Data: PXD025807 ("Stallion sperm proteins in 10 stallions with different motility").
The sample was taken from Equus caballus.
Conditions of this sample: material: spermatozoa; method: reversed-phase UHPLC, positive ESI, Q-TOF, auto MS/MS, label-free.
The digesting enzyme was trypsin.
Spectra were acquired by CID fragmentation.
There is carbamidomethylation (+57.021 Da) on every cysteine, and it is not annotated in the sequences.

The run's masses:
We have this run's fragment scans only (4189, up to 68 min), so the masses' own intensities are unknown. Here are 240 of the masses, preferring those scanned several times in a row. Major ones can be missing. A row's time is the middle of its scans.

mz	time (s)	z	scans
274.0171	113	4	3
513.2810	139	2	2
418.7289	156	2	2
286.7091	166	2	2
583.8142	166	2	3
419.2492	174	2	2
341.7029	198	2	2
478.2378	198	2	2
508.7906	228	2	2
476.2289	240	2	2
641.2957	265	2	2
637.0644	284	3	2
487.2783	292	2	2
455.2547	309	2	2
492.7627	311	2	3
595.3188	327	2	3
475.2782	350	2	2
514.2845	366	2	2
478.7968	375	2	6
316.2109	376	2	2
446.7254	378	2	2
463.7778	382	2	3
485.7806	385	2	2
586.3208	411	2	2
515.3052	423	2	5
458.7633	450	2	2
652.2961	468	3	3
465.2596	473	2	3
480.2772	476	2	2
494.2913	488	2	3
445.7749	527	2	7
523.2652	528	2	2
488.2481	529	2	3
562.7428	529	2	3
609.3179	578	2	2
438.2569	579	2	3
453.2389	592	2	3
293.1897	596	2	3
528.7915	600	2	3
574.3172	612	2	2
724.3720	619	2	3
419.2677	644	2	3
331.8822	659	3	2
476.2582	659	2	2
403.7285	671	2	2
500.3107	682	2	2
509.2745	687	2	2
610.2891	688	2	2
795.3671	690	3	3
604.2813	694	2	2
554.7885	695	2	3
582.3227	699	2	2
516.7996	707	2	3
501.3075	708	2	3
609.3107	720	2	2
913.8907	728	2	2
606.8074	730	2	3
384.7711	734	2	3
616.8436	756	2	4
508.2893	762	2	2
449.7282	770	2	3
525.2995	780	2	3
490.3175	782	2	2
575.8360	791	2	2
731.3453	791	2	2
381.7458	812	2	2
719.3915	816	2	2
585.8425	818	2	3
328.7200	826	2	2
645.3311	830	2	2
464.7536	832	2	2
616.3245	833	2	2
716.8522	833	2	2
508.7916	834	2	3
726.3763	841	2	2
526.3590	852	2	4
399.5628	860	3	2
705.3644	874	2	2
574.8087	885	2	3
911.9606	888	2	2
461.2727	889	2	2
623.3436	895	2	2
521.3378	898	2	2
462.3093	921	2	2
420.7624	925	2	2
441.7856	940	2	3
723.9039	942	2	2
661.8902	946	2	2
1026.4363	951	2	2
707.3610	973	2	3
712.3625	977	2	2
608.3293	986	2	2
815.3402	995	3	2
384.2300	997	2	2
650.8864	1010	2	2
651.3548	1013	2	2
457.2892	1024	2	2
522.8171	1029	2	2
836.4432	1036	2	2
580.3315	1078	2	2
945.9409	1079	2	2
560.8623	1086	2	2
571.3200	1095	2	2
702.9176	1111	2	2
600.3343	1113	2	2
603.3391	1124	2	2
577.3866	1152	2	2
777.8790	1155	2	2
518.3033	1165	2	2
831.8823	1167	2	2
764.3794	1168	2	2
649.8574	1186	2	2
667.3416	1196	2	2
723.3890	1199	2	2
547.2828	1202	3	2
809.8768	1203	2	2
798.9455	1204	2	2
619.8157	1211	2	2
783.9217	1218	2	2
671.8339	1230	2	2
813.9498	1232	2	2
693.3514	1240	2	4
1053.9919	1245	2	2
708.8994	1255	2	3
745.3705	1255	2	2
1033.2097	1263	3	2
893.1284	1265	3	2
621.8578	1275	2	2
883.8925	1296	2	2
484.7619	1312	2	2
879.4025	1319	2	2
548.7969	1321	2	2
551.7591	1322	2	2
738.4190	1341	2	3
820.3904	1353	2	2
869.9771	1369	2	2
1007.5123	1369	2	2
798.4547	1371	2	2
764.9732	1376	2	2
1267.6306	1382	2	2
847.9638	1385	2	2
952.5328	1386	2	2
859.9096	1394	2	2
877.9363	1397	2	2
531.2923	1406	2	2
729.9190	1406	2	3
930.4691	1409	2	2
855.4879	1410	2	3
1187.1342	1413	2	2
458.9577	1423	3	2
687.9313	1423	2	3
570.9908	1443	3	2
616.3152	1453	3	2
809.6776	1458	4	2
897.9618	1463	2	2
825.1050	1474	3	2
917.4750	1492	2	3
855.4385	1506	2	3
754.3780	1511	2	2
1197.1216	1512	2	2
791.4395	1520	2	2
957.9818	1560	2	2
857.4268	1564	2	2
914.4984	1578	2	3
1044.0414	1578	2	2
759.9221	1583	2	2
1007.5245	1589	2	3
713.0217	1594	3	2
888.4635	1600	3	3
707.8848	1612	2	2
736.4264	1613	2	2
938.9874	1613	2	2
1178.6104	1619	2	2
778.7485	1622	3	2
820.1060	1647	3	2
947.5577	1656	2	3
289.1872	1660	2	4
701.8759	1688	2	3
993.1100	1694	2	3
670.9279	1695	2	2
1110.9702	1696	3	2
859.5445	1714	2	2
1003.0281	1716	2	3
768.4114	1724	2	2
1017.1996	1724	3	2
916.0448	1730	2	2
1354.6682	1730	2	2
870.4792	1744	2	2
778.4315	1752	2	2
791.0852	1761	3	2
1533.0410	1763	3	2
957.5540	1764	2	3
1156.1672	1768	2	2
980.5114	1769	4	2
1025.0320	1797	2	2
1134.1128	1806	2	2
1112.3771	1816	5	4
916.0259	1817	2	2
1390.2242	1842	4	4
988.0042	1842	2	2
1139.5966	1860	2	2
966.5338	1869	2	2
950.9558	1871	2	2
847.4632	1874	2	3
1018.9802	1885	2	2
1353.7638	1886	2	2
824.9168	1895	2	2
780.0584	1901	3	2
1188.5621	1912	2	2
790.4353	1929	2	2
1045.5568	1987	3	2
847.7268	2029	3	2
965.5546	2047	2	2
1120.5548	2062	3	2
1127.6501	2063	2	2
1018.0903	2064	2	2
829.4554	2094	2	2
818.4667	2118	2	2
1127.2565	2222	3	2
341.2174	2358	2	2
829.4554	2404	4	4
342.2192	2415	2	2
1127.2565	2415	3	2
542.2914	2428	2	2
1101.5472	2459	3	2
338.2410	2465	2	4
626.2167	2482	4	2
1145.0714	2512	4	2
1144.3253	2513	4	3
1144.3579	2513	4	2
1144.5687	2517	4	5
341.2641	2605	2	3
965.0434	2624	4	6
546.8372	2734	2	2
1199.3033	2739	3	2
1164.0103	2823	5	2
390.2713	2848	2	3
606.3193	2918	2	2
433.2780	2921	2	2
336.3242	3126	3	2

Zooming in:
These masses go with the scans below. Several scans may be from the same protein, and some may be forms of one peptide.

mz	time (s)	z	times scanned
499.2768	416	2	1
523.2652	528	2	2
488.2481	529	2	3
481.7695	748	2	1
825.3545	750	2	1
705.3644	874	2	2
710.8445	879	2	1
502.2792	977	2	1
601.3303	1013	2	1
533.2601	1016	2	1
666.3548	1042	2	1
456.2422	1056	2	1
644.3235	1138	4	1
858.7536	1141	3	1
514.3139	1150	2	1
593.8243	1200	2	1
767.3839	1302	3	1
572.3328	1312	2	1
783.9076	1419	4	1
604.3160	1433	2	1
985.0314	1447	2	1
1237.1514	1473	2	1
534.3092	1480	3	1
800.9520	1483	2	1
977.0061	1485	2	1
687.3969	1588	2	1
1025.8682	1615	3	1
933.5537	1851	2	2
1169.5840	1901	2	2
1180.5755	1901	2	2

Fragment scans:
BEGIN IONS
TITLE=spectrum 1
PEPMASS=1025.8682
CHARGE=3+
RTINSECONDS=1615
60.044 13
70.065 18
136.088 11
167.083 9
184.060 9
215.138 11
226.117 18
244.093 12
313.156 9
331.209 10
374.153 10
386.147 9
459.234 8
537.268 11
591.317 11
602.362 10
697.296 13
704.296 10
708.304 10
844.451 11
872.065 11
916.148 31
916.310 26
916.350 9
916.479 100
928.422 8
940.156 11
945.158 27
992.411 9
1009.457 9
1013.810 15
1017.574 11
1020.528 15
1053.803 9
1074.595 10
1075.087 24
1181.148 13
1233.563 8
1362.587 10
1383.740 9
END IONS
Call: ELSPQCNVSFLLSEDGSGKGAALITAVGVR
Probability correct: 60%
Interpreted peaks:
916.148	y27^3
945.158	y28^3
1075.087	y22^2+i
70.065	Imm-P
1181.148	y24^2
60.044	Imm-S
697.296	b6-H2O
844.451	y18^2
215.138	a2
537.268	b5-H2O
1074.595	y22^2
331.209	y3
602.362	y6
928.422	b8

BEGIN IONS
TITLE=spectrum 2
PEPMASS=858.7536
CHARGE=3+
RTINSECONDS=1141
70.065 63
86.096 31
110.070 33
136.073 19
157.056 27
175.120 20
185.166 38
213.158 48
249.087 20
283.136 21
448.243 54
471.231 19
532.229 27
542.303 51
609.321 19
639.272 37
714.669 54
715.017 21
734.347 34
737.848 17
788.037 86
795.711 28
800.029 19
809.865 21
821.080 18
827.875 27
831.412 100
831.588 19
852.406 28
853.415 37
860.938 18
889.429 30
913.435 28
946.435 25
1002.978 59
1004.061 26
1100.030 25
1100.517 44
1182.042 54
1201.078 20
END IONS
Call: IVYGHLDDPANQEVERGETYLR
Probability correct: 90%
Interpreted peaks:
831.412	y14^2
788.037	y20^3
70.065	Imm-P
1002.978	y17^2
213.158	b2
185.166	a2
110.070	Imm-H
86.096	Imm-L/I
913.435	b8
946.435	y16^2
283.136	int. PAN
175.120	y1
471.231	int. YGHL
136.073	Imm-Y

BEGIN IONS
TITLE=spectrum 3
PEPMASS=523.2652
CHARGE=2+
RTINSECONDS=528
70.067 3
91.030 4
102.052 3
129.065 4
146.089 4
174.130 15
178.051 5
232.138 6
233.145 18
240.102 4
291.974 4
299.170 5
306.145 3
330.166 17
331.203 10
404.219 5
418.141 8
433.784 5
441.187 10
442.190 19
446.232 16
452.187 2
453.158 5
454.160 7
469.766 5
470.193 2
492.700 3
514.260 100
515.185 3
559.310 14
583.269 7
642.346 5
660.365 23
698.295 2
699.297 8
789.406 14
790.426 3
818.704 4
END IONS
Call: QQETLDVGR
Probability correct: 99%
Interpreted peaks:
514.260	precursor-H2O^2
660.365	y6
446.232	y4
559.310	y5
789.406	y7
331.203	y3
583.269	b5-NH3
232.138	y2
642.346	y6-H2O
240.102	b2-NH3
698.295	b6-NH3
470.193	b4-NH3

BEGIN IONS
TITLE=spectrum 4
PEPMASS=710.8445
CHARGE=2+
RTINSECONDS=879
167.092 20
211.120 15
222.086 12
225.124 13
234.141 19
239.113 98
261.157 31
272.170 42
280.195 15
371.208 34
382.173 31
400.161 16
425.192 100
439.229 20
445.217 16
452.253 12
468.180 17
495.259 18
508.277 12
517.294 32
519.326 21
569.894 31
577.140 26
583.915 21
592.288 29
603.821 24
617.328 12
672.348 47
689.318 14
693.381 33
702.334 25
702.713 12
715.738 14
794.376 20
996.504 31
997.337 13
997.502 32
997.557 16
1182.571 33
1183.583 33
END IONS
Call: THWPSNTIYSSK
Probability correct: 90%
Interpreted peaks:
425.192	b3
239.113	b2
1182.571	y10
1183.583	y10+i
997.502	y9+i
996.504	y9
702.334	precursor-NH3^2
234.141	y2
211.120	a2

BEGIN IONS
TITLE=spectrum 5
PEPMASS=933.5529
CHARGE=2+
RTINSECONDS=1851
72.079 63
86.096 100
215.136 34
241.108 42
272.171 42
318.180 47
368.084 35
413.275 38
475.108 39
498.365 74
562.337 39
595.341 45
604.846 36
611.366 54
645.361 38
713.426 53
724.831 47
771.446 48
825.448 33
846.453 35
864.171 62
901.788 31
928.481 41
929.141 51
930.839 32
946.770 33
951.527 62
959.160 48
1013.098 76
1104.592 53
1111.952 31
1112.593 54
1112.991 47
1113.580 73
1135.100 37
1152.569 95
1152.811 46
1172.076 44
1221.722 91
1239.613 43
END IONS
Call: LVSIIDQIDKAVSVIPR
Probability correct: 60%
Interpreted peaks:
86.096	Imm-L/I
72.079	Imm-V
272.171	y2
413.275	b4
604.846	y11-NH3^2

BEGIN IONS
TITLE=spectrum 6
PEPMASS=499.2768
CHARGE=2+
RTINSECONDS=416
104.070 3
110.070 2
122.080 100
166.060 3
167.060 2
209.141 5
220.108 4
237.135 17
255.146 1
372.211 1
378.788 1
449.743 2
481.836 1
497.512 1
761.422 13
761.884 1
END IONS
Call: VHPVSTMVK
Probability correct: 90%
Interpreted peaks:
237.135	b2
761.422	y7
209.141	a2
110.070	Imm-H
449.743	y8^2
372.211	y7-H2O^2

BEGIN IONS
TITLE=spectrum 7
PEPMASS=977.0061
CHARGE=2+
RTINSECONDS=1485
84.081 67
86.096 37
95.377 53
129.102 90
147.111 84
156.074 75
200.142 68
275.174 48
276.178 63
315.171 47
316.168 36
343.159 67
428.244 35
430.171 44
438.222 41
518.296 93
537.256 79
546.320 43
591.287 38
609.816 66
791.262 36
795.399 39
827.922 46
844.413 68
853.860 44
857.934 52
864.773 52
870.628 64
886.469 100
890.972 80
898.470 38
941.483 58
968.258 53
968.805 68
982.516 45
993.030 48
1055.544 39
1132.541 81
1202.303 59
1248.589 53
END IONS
Call: AKDINQEVYNFLATAGAK
Probability correct: 90%
Interpreted peaks:
518.296	y6
129.102	y1-H2O
147.111	y1
200.142	b2
84.081	Imm-K-NH3
941.483	y17^2
275.174	y3
315.171	b3
795.399	b14-H2O^2
1055.544	y10
898.470	b8
86.096	Imm-L/I
428.244	b4

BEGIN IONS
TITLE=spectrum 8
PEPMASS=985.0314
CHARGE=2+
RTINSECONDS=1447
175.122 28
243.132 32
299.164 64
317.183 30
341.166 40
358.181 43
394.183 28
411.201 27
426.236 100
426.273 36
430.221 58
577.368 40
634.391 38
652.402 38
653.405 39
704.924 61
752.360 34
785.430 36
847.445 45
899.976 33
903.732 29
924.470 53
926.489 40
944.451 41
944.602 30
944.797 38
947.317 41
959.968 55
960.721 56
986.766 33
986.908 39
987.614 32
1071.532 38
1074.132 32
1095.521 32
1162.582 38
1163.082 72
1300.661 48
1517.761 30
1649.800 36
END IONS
Call: LGTATLLEVSHGLCTLQR
Probability correct: 60%
Interpreted peaks:
426.236	b5-H2O
847.445	y7
1071.532	y9
652.402	b7-H2O
899.976	y16^2
175.122	y1

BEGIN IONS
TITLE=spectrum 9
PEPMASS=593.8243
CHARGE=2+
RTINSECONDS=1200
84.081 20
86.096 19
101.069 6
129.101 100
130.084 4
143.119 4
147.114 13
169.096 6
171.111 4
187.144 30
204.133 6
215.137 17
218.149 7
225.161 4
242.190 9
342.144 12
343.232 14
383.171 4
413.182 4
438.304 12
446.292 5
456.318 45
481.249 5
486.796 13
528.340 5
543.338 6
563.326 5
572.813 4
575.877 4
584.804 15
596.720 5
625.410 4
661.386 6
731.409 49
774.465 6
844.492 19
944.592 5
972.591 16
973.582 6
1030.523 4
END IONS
Call: (pyro)-QVMALKDTIGK
Probability correct: 90%
Interpreted peaks:
129.101	y1-H2O
84.081	Imm-K-NH3
86.096	Imm-L/I
147.114	y1
342.144	b3
661.386	y6
101.069	Imm-Q
204.133	y2
774.465	y7
413.182	b4
130.084	y1-NH3

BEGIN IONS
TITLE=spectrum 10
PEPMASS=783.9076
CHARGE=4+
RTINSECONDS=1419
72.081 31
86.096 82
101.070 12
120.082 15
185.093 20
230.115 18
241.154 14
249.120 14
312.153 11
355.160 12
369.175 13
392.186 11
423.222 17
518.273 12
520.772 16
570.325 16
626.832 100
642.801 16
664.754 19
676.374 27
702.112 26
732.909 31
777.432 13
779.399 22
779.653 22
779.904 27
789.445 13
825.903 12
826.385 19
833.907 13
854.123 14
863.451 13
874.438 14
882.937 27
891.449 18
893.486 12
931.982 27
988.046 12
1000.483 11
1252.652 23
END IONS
Call: QTVGLGQAGDHQSFEILVPPLDGQSSKPAR
Probability correct: 60%
Interpreted peaks:
626.832	y12^2
86.096	Imm-L/I
732.909	y14^2
72.081	Imm-V
882.937	b17-NH3^2
779.904	precursor-NH3^4+i
676.374	y13^2
931.982	b18-H2O^2
1252.652	y12
779.399	precursor-H2O^4
779.653	precursor-NH3^4
826.385	b16-NH3^2
230.115	b2
891.449	b17^2
423.222	int. PPLD
520.772	y10-H2O^2
120.082	Imm-F
789.445	y15^2
369.175	b4-NH3
101.070	a1
825.903	b16-H2O^2
312.153	b3-NH3

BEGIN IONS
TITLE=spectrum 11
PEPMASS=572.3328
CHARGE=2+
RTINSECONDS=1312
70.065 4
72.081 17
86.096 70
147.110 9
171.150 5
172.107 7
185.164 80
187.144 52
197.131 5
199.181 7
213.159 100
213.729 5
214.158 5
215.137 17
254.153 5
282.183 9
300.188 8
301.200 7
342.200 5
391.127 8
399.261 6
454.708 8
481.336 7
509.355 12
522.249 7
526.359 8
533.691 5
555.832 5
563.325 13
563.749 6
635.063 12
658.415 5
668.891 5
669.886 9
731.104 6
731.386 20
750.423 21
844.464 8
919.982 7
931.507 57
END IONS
Call: LVSIIDQIDK
Probability correct: 99%
Interpreted peaks:
213.159	b2
185.164	a2
86.096	Imm-L/I
931.507	y8
731.386	y6
72.081	Imm-V
563.325	precursor-H2O^2
147.110	y1
282.183	b3-H2O
526.359	b5
300.188	b3
844.464	y7
342.200	int. IID

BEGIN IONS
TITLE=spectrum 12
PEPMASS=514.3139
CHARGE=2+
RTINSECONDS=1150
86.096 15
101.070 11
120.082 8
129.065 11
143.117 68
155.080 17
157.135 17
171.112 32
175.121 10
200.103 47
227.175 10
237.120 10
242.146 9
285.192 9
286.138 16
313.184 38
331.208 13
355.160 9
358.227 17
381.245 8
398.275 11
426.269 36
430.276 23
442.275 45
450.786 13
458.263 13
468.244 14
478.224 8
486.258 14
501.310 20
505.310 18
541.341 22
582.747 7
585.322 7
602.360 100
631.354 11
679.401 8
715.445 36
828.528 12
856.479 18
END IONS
Call: GAALITAVGVR
Probability correct: 99%
Interpreted peaks:
602.360	y6
200.103	b3
313.184	b4
715.445	y7
426.269	b5
430.276	y4
501.310	y5
505.310	precursor-H2O^2
358.227	y7^2
86.096	Imm-L/I
331.208	y3
828.528	y8
129.065	b2
101.070	a2
398.275	a5
227.175	int. LI
175.121	y1
285.192	a4
Probable co-eluting peptide: AVDSLVPIGR, charge 2, m/z 513.80; its peaks: b2 171.112, b3 286.138, y4 442.275, b5 486.258, y5 541.341, b6 585.322

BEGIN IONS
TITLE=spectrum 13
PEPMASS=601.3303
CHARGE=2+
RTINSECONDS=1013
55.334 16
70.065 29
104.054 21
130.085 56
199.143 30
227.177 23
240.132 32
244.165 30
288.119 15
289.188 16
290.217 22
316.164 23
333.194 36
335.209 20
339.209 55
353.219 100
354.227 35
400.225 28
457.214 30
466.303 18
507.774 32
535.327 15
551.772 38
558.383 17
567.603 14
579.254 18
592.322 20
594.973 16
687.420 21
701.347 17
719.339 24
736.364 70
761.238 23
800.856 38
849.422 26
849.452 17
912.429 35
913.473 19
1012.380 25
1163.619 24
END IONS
Call: (pyro)-QKLISQMTAAK
Probability correct: 90%
Interpreted peaks:
353.219	b3
736.364	y7
130.085	y1-NH3
240.132	b2
719.339	y7-NH3
316.164	y6-H2O^2
104.054	Imm-M
592.322	precursor-H2O^2
335.209	b3-H2O
913.473	b8
466.303	b4
849.452	y8
289.188	y3
535.327	b5-H2O

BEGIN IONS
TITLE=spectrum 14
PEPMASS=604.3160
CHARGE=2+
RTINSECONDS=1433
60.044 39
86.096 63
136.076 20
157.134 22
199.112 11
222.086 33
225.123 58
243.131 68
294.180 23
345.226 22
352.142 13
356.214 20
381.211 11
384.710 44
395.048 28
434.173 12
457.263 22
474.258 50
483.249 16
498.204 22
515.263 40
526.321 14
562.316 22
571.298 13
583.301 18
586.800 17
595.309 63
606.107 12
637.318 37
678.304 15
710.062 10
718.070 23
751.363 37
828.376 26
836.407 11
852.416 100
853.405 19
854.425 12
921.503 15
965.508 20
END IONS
Call: (ac)-SLLTNYEGLR
Probability correct: 99%
Interpreted peaks:
852.416	y7
243.131	b2
86.096	Imm-L/I
595.309	precursor-H2O^2
225.123	b2-H2O
474.258	y4
60.044	Imm-S
751.363	y6
637.318	y5
345.226	y3
457.263	b4
356.214	b3
136.076	Imm-Y
965.508	y8
483.249	y8^2
571.298	b5

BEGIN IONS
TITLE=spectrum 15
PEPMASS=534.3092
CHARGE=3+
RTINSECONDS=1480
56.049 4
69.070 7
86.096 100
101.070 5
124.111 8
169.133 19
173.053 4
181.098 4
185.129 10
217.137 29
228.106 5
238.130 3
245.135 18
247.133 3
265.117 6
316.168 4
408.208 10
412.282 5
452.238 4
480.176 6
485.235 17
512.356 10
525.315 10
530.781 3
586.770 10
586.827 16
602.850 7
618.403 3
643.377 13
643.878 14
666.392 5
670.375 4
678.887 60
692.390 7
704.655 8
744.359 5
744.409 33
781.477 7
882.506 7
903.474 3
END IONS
Call: IMALLRPDLFQQR
Probability correct: 85%
Interpreted peaks:
86.096	Imm-L/I
678.887	y11^2
744.409	y12^2
217.137	a2
245.135	b2
586.827	y9^2
643.878	y10^2+i
643.377	y10^2
185.129	int. AL
101.070	Imm-Q
670.375	y11-NH3^2
316.168	b3
452.238	y7^2
903.474	y7

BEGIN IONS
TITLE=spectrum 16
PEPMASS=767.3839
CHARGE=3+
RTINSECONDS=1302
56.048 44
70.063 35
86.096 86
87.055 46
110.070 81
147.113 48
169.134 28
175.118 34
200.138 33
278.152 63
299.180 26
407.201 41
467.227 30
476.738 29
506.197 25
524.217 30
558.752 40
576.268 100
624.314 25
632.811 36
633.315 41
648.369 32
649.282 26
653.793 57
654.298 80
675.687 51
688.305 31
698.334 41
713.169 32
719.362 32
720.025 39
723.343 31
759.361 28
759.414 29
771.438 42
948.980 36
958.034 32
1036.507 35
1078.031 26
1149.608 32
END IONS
Call: SGNQHKAEVEAIMEQLKEMK
Probability correct: 90%
Interpreted peaks:
576.268	b11^2
86.096	Imm-L/I
110.070	Imm-H
278.152	y2
147.113	y1
87.055	Imm-N
407.201	y3
698.334	b13^2
633.315	b12^2+i
632.811	b12^2
948.980	y16-NH3^2
1036.507	y8
200.138	int. KA
648.369	y5
1149.608	y9
719.362	y18^3
723.343	b7
524.217	b5
467.227	b9-H2O^2
759.414	y6-NH3
506.197	b5-H2O

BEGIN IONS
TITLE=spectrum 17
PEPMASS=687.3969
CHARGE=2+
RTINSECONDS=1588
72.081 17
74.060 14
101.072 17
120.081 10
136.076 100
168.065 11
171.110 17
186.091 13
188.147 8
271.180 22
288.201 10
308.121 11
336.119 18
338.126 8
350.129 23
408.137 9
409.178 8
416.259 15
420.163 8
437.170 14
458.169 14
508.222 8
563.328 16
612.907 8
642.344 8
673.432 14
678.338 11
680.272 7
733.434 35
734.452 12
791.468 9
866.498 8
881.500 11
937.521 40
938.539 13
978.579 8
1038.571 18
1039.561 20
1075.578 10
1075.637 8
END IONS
Call: LGQPSVATLLAFR picked at isotope +1
Probability correct: 35%
Interpreted peaks:
271.180	a3
171.110	b2
101.072	Imm-Q
72.081	Imm-V
74.060	Imm-T
120.081	Imm-F
791.468	y7

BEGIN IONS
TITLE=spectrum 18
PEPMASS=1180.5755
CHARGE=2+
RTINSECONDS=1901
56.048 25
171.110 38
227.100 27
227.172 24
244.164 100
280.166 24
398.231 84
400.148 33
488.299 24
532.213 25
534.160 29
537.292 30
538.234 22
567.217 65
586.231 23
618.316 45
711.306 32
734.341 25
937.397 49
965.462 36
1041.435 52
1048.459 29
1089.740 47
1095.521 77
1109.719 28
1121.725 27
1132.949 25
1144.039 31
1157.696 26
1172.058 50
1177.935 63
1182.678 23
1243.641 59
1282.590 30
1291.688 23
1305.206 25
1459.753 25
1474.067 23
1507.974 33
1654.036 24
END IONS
Call: no reliable match

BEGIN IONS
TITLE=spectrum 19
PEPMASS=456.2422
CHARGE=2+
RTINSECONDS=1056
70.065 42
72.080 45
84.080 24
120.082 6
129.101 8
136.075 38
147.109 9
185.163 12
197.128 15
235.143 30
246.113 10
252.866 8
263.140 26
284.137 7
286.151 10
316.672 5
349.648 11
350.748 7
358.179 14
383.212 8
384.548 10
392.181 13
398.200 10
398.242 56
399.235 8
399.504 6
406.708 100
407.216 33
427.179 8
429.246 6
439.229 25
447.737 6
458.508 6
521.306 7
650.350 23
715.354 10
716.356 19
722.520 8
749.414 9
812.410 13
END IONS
Call: VPWMPPGK
Probability correct: 95%
Interpreted peaks:
406.708	y7^2
398.242	y4
72.080	Imm-V
70.065	Imm-P
84.080	Imm-K-NH3
197.128	b2
358.179	y6^2
812.410	y7
398.200	y7-NH3^2
715.354	y6
129.101	y1-H2O
383.212	b3
284.137	int. PW
447.737	precursor-NH3^2

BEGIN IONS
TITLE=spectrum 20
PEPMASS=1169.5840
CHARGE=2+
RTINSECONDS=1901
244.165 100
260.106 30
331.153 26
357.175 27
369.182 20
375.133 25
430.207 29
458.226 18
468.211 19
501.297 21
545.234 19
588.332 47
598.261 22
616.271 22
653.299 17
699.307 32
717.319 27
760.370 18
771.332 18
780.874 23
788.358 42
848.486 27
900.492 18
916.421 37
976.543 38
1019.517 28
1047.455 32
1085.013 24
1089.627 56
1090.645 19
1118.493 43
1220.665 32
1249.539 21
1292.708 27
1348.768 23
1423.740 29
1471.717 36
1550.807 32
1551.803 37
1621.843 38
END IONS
Call: VAMQDATAQMAMLQFISSGLPK
Probability correct: 99%
Interpreted peaks:
244.165	y2
1089.627	y10
588.332	y6
1118.493	b11
788.358	b8
1621.843	y15
976.543	y9
916.421	b9
1551.803	y14+i
699.307	b7-H2O
1047.455	b10
1550.807	y14
1220.665	y11
260.106	int. MQ
430.207	b4
717.319	b7
848.486	y8
375.133	int. MQD
598.261	b6-H2O
616.271	b6
1249.539	b12
501.297	y5
545.234	b5
771.332	b8-NH3

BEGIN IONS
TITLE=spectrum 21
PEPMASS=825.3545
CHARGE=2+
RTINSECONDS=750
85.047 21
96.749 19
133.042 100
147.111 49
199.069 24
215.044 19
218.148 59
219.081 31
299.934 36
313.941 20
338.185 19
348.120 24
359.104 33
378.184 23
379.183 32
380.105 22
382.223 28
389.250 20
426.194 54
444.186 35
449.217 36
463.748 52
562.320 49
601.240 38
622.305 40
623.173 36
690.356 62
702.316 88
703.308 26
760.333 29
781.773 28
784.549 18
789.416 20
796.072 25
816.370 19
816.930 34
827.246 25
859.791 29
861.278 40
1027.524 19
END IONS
Call: MDCSETHVQLACAK
Probability correct: 99%
Interpreted peaks:
133.042	Imm-C(cam)
702.316	y12^2
690.356	y6
218.148	y2
463.748	y8^2
147.111	y1
861.278	b7
622.305	y11^2
601.240	b10^2
623.173	b5
449.217	y4
219.081	a2
789.416	y7
1027.524	y9

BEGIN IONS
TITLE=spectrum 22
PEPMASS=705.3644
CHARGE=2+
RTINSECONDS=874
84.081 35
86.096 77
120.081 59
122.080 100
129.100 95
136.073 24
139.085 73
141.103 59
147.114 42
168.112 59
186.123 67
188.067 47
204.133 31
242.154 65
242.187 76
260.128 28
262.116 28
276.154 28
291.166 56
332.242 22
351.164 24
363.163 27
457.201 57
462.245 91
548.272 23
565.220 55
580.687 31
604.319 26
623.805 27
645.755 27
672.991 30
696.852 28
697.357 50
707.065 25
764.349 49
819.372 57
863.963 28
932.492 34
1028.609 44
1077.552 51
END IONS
Call: GKFNTSDVTAIEK
Probability correct: 90%
Interpreted peaks:
129.100	y1-H2O
86.096	Imm-L/I
186.123	b2
168.112	b2-H2O
120.081	Imm-F
1077.552	y10
147.114	y1
84.081	Imm-K-NH3
696.852	precursor-NH3^2
276.154	y2
363.163	int. FNT
623.805	b12-NH3^2
548.272	b5

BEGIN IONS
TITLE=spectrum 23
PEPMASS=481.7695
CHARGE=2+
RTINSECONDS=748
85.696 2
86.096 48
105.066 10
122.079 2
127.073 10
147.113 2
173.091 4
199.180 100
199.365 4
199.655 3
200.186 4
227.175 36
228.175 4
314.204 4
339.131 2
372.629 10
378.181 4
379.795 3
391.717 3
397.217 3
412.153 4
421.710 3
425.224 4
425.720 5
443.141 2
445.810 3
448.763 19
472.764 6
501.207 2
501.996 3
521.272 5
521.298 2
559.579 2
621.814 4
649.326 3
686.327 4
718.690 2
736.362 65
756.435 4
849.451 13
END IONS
Against scan 13, the neutral mass is about 239.12 Da lighter. The peaks in common include that scan's y7 and y8. Shifted by that mass: that scan's b4 to 227.175 (b2 here).
Call: LISQMTAAK
Probability correct: 95%
Interpreted peaks:
199.180	a2
736.362	y7
86.096	Imm-L/I
227.175	b2
849.451	y8
472.764	precursor-H2O^2
521.272	y5
425.224	y8^2
314.204	b3
173.091	int. TA
649.326	y6
147.113	y1

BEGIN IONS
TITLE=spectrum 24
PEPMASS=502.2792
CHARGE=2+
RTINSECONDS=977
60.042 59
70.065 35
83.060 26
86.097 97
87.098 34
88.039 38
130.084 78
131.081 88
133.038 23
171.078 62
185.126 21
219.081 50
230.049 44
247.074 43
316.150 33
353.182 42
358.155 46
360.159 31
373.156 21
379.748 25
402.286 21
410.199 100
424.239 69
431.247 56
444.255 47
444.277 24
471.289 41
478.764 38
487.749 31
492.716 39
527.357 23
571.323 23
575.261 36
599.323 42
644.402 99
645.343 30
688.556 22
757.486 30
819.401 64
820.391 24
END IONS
Call: DMLLEVKR
Probability correct: 90%
Interpreted peaks:
644.402	y5
86.097	Imm-L/I
219.081	a2
247.074	b2
88.039	a1
360.159	b3
757.486	y6
402.286	y3

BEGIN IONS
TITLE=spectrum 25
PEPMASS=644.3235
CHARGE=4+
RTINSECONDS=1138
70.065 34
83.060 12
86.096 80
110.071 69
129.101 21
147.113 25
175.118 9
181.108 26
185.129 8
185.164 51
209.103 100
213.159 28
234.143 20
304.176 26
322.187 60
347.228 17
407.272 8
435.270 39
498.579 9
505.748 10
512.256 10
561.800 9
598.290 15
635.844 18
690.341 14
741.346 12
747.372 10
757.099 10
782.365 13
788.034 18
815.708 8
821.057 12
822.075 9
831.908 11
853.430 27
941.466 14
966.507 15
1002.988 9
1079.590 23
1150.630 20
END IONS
The same neutral mass as scan 2, in a different charge state and at about the same time. Recurring here: scan 2's b2, y1, y17^2 and y20^3.
Call: IVYGHLDDPANQEVERGETYLR
Probability correct: 90%
Interpreted peaks:
86.096	Imm-L/I
110.071	Imm-H
185.164	a2
70.065	Imm-P
213.159	b2
788.034	y20^3
598.290	b11^2
690.341	y11^2
821.057	y21^3
505.748	b9^2
747.372	y12^2
512.256	y8^2
175.118	y1
561.800	y9^2
1002.988	y17^2
498.579	y12^3
Probable co-eluting peptide: HALIIYDDLSK, charge 2, m/z 644.35; its peaks: y1 147.113, b2 209.103, y2 234.143, b3 322.187, y3 347.228, b4 435.270, y7 853.430, b8 941.466, y8 966.507, y9 1079.590, y10 1150.630

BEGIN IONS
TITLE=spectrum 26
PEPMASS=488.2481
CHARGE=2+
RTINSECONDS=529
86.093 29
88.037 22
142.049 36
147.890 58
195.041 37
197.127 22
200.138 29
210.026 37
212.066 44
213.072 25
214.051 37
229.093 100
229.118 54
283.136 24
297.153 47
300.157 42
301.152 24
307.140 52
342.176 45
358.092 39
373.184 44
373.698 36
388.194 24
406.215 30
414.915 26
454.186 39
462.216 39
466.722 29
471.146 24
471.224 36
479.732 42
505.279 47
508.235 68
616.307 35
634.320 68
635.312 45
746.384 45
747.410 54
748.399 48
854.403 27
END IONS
Call: NNIEVVCK
Probability correct: 99%
Interpreted peaks:
229.093	b2
634.320	y5
747.410	y6
307.140	y2
505.279	y4
342.176	b3
212.066	b2-NH3
479.732	precursor-NH3^2
454.186	b4-NH3
471.224	b4
616.307	y5-H2O
406.215	y3

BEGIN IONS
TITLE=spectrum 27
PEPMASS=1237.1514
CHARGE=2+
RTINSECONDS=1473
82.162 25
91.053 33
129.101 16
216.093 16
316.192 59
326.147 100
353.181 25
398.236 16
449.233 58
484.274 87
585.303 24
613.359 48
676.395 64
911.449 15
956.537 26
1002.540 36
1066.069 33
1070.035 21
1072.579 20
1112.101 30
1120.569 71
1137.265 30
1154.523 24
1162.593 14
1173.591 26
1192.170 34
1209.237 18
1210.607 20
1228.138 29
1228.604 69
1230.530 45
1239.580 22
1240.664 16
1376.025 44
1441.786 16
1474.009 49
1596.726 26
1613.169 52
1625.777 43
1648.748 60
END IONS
Call: (ac)-STIKEQLIENLIEEDKVSQSK
Probability correct: 60%
Interpreted peaks:
484.274	int. EQLI
1120.569	b19^2
676.395	y6
316.192	a3
449.233	y4
1228.138	precursor-H2O^2
129.101	y1-H2O
1162.593	y10

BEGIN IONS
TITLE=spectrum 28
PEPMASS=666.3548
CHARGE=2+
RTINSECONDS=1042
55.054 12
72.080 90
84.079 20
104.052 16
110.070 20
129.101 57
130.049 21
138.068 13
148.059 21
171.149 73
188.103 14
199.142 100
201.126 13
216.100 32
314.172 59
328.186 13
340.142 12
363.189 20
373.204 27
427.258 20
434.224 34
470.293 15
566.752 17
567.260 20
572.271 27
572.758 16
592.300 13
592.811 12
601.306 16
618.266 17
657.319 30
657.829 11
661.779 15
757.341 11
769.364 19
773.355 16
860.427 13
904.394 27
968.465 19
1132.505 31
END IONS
Call: NTSTELTIVPEK
Probability correct: 90%
Interpreted peaks:
72.080	Imm-V
129.101	y1-H2O
216.100	b2
373.204	y3
84.079	Imm-K-NH3
188.103	a2
860.427	b8
Probable co-eluting peptide: VVDLMAHMASKE, charge 2, m/z 665.83; its peaks: y1 148.059, b2 199.142, b3 314.172, y3 363.189, b4 427.258, y4 434.224, b9 968.465, y10 1132.505

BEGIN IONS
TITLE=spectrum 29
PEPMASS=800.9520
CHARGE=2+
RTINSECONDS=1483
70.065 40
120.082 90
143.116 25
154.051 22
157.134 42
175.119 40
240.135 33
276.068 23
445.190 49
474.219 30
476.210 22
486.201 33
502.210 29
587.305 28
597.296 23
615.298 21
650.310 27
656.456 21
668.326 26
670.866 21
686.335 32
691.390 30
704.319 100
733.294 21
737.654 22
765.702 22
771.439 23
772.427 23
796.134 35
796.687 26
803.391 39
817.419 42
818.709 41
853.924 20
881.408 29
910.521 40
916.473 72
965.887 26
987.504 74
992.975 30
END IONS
Call: IMALLRPDLFQQR
Probability correct: 60%
Interpreted peaks:
120.082	Imm-F
910.521	b8
175.119	y1
70.065	Imm-P
691.390	y5

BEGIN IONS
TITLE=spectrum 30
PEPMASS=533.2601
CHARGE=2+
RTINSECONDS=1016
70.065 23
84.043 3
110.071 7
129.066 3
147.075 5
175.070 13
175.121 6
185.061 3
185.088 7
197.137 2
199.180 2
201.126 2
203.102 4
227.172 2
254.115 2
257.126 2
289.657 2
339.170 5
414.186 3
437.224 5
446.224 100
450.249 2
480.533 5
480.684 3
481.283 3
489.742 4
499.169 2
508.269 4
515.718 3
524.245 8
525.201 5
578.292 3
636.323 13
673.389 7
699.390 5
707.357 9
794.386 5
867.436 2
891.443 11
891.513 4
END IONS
Call: SSPSAQFWR
Probability correct: 99%
Interpreted peaks:
446.224	y7^2
70.065	Imm-P
175.070	b2
636.323	y4
891.443	y7
707.357	y5
524.245	precursor-H2O^2
175.121	y1
437.224	y7-H2O^2
794.386	y6
147.075	a2
489.742	y8^2
508.269	y3
84.043	Imm-Q-NH3
254.115	b3-H2O

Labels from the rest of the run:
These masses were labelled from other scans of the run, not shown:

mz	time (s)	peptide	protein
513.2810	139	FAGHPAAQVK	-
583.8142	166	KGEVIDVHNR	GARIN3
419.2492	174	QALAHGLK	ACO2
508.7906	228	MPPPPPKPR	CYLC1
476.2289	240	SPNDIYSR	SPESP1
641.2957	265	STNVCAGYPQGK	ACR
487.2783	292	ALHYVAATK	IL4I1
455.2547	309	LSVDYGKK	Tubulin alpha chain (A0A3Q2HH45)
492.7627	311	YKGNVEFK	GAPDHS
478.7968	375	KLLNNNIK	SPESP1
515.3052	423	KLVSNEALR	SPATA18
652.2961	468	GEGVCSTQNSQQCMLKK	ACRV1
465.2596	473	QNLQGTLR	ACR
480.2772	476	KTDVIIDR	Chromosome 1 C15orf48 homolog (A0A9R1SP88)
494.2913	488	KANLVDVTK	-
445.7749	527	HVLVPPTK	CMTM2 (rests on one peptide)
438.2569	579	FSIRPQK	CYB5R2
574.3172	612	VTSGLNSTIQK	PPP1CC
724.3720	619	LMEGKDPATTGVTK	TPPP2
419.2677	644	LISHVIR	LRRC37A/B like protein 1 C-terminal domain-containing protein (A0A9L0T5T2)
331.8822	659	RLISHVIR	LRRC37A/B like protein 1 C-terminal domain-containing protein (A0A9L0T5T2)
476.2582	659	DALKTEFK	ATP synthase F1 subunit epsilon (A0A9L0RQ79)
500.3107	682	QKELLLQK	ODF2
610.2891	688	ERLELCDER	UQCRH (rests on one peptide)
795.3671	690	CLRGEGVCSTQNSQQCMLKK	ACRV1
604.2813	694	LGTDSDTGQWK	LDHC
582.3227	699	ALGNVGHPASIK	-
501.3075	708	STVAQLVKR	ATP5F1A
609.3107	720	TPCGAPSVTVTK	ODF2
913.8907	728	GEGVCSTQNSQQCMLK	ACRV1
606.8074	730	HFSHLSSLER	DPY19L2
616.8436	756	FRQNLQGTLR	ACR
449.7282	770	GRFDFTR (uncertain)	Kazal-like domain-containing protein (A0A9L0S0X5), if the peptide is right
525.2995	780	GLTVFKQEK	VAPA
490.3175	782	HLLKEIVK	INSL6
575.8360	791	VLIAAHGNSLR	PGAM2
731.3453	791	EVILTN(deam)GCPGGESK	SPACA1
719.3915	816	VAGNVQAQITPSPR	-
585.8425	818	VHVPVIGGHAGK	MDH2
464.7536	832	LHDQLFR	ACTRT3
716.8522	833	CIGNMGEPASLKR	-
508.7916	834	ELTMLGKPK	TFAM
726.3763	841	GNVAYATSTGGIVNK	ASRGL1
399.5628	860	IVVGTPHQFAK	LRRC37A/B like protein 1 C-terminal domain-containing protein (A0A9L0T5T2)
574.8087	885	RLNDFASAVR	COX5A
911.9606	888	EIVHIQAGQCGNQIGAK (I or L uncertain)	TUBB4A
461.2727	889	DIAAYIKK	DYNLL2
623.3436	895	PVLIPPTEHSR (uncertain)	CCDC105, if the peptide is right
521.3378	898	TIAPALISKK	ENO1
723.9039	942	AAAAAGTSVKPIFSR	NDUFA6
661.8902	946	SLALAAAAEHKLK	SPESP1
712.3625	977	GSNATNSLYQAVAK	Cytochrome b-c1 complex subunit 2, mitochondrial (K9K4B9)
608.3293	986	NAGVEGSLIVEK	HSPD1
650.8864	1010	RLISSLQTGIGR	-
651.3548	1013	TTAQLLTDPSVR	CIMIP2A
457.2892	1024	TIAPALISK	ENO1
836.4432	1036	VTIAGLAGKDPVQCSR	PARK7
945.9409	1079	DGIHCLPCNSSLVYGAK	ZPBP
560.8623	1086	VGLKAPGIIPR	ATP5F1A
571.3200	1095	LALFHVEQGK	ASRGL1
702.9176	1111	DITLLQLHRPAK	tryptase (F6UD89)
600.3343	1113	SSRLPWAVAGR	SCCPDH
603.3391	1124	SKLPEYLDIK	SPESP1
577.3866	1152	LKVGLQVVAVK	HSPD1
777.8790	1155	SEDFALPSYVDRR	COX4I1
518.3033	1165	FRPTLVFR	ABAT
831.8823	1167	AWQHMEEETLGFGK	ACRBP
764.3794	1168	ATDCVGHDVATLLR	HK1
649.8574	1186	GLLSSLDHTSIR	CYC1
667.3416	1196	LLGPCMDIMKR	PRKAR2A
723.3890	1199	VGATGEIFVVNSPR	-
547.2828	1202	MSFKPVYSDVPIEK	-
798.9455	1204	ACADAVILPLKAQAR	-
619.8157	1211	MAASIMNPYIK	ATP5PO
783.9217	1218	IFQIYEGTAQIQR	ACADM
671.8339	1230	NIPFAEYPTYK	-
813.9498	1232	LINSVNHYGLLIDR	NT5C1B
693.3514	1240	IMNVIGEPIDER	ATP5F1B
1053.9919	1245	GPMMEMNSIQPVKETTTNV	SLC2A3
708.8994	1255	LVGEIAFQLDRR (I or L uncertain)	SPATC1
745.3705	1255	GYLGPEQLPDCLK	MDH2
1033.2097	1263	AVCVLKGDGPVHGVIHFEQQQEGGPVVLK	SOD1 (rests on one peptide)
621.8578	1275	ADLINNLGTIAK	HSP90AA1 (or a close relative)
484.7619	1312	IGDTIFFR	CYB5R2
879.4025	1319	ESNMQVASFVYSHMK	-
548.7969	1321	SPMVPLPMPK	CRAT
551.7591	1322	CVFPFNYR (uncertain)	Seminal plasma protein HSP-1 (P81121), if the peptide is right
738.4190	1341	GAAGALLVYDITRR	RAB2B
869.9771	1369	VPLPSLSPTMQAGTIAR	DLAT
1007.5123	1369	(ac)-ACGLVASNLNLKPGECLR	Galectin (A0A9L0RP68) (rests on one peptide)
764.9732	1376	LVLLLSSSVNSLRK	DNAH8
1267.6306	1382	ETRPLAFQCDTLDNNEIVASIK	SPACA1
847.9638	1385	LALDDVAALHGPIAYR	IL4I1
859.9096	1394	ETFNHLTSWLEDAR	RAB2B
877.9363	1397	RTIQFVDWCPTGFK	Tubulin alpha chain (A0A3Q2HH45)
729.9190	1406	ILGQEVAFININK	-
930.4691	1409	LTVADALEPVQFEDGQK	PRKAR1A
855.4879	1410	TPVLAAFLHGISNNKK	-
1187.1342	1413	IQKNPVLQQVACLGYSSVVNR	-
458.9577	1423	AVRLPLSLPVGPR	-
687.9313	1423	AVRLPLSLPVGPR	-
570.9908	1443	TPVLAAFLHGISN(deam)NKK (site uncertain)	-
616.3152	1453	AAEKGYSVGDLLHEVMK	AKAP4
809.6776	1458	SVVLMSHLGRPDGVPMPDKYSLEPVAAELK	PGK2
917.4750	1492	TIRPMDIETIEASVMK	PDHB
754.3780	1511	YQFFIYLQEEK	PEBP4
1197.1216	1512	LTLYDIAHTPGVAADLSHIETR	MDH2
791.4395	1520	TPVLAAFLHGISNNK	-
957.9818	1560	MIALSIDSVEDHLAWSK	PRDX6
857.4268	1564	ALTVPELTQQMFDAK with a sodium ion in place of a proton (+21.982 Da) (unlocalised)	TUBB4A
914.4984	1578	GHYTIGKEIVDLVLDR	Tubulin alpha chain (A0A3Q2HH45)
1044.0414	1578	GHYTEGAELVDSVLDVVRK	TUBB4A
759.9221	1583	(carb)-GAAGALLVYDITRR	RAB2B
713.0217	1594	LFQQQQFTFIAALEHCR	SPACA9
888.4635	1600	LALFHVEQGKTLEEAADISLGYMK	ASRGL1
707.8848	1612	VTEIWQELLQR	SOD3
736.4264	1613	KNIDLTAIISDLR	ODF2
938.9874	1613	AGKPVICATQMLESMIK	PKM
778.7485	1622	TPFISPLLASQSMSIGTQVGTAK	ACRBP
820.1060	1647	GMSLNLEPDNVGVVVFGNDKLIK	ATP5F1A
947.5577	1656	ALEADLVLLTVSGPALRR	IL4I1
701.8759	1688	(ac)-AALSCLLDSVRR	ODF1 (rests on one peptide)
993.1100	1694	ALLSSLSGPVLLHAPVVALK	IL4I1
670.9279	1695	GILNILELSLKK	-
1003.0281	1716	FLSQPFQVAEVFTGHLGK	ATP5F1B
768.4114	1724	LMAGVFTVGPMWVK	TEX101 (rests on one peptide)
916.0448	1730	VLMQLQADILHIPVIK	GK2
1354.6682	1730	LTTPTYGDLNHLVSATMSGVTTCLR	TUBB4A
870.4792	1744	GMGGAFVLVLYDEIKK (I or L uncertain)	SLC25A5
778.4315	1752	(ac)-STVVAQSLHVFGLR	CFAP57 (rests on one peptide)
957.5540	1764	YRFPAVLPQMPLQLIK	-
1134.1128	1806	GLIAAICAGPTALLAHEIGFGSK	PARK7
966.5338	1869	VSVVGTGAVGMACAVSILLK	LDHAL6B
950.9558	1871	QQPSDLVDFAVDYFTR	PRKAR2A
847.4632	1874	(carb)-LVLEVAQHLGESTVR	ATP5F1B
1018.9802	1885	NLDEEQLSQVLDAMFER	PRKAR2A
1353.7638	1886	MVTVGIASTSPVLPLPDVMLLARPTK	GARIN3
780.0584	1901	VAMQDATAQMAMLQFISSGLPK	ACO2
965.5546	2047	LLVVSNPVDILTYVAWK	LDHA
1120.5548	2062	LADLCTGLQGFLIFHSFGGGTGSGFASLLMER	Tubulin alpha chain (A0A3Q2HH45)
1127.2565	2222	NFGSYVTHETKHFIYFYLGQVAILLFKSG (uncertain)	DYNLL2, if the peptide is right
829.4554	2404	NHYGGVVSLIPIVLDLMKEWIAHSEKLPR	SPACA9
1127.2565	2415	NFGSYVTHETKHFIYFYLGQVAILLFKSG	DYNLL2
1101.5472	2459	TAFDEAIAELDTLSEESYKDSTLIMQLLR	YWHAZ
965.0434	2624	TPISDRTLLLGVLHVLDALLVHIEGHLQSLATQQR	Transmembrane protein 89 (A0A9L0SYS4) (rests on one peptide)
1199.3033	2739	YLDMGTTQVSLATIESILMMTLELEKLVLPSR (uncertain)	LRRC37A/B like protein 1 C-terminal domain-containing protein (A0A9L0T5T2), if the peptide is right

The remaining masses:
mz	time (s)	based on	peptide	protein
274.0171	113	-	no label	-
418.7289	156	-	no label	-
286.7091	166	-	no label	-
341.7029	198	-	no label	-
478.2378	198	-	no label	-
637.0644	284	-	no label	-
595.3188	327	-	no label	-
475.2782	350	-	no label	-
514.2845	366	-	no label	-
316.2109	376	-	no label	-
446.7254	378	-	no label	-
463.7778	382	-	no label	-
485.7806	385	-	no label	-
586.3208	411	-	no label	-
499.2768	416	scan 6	VHPVSTMVK	LDHC
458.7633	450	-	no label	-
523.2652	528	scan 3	QQETLDVGR	CIMIP2A
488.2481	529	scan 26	NNIEVVCK	LRRC37A/B like protein 1 C-terminal domain-containing protein (A0A9L0T5T2)
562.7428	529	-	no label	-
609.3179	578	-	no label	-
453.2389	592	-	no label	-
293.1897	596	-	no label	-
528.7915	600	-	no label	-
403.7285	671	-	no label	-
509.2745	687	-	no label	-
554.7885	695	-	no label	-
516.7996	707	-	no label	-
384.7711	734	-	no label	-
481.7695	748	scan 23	LISQMTAAK	IQ domain-containing protein N (A0A9L0S995)
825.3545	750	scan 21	MDCSETHVQLACAK	LRRC37A/B like protein 1 C-terminal domain-containing protein (A0A9L0T5T2)
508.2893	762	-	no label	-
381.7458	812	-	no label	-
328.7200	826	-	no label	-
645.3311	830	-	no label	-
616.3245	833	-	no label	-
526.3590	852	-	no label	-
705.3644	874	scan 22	GKFNTSDVTAIEK	HK1
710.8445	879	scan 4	THWPSNTIYSSK	CIMIP2A
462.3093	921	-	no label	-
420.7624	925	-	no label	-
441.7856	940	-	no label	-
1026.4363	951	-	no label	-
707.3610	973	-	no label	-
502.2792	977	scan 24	DMLLEVKR	HK1
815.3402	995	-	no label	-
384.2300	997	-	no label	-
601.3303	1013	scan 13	(pyro)-QKLISQMTAAK	IQ domain-containing protein N (A0A9L0S995)
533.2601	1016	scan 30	SSPSAQFWR	PEBP4
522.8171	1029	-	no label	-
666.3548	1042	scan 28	NTSTELTIVPEK	LRRC37A/B like protein 1 C-terminal domain-containing protein (A0A9L0T5T2)
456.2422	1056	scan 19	VPWMPPGK	ODF2
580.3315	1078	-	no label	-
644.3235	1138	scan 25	IVYGHLDDPANQEVERGETYLR	ACO2
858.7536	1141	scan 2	IVYGHLDDPANQEVERGETYLR	ACO2
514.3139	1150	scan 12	GAALITAVGVR	HK1
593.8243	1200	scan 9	(pyro)-QVMALKDTIGK	ODF2
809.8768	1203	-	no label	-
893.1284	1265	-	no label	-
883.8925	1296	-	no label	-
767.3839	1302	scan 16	SGNQHKAEVEAIMEQLKEMK	ODF2
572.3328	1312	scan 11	LVSIIDQIDK	RSPH9
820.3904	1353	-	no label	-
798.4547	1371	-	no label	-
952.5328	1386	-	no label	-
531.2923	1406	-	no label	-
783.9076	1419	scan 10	QTVGLGQAGDHQSFEILVPPLDGQSSKPAR (uncertain)	LRRC37A/B like protein 1 C-terminal domain-containing protein (A0A9L0T5T2), if the peptide is right
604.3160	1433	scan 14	(ac)-SLLTNYEGLR	SPATC1
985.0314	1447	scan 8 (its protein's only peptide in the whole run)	LGTATLLEVSHGLCTLQR (uncertain)	DNAI2, if the peptide is right (rests on one peptide)
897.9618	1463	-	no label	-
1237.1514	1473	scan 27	(ac)-STIKEQLIENLIEEDKVSQSK (uncertain)	LDHC, if the peptide is right
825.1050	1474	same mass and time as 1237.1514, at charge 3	(ac)-STIKEQLIENLIEEDKVSQSK (uncertain)	LDHC, if the peptide is right
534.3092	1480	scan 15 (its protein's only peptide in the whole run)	IMALLRPDLFQQR	NME8 (rests on one peptide)
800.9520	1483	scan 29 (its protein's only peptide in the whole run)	IMALLRPDLFQQR (uncertain)	NME8, if the peptide is right (rests on one peptide)
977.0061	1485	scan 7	AKDINQEVYNFLATAGAK	ACO2
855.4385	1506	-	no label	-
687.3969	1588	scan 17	LGQPSVATLLAFR picked at isotope +1 (only a guess)	IQ domain-containing protein N (A0A9L0S995), if the peptide is right
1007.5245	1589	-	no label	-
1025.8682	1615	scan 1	ELSPQCNVSFLLSEDGSGKGAALITAVGVR (uncertain)	HK1, if the peptide is right
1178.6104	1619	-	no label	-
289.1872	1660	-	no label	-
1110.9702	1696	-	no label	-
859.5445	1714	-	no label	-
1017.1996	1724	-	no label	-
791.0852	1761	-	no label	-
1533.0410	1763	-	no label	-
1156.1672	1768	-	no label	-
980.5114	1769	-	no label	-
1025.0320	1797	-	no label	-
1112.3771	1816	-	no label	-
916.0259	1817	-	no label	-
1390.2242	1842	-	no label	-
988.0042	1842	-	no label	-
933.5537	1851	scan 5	LVSIIDQIDKAVSVIPR (uncertain)	RSPH9, if the peptide is right
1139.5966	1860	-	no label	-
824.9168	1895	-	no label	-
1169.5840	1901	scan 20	VAMQDATAQMAMLQFISSGLPK	ACO2
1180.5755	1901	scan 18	no label	-
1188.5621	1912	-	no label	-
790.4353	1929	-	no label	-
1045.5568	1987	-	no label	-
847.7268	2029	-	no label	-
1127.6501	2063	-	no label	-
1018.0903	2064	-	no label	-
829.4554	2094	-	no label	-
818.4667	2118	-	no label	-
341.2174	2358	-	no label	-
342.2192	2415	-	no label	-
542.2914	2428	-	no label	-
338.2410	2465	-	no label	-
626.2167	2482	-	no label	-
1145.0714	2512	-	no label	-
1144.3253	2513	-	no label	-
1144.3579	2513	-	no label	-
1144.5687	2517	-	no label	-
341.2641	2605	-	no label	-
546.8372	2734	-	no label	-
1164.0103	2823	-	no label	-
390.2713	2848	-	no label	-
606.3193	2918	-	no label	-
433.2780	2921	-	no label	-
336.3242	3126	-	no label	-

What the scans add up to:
- Scans 2, 7, 20 and 25: 3 peptides of Aconitate hydratase, mitochondrial (ACO2, A0A9L0RDF4). These scans cover residues 100-121, 127-148 and 174-191 of its 812 residues.
- Scans 3 and 4: 2 peptides of Ciliary microtubule inner protein 2A (CIMIP2A, F6ZE89). These scans cover residues 193-201 and 269-280 of its 320 residues.
- Scans 9, 16 and 19: 3 peptides of Outer dense fiber protein 2 (ODF2, A0A3Q2H439). These scans cover residues 148-155, 307-317 and 456-475 of its 912 residues.
- Scans 12, 22 and 24: 3 peptides of hexokinase (HK1, A0A5F5PLX4). These scans cover residues 353-365, 503-510 and 921-931 of its 936 residues. Scan 1 may belong here too.
- Scans 13 and 23: 2 peptides of IQ domain-containing protein N (A0A9L0S995). These scans cover residues 103-113 of its 3469 residues. Scan 17 may belong here too.
- Scans 21, 26 and 28: 3 peptides of LRRC37A/B like protein 1 C-terminal domain-containing protein (LOC100063851, A0A9L0T5T2). These scans cover residues 1285-1292, 1332-1343 and 1846-1859 of its 2060 residues. Scan 10 may belong here too.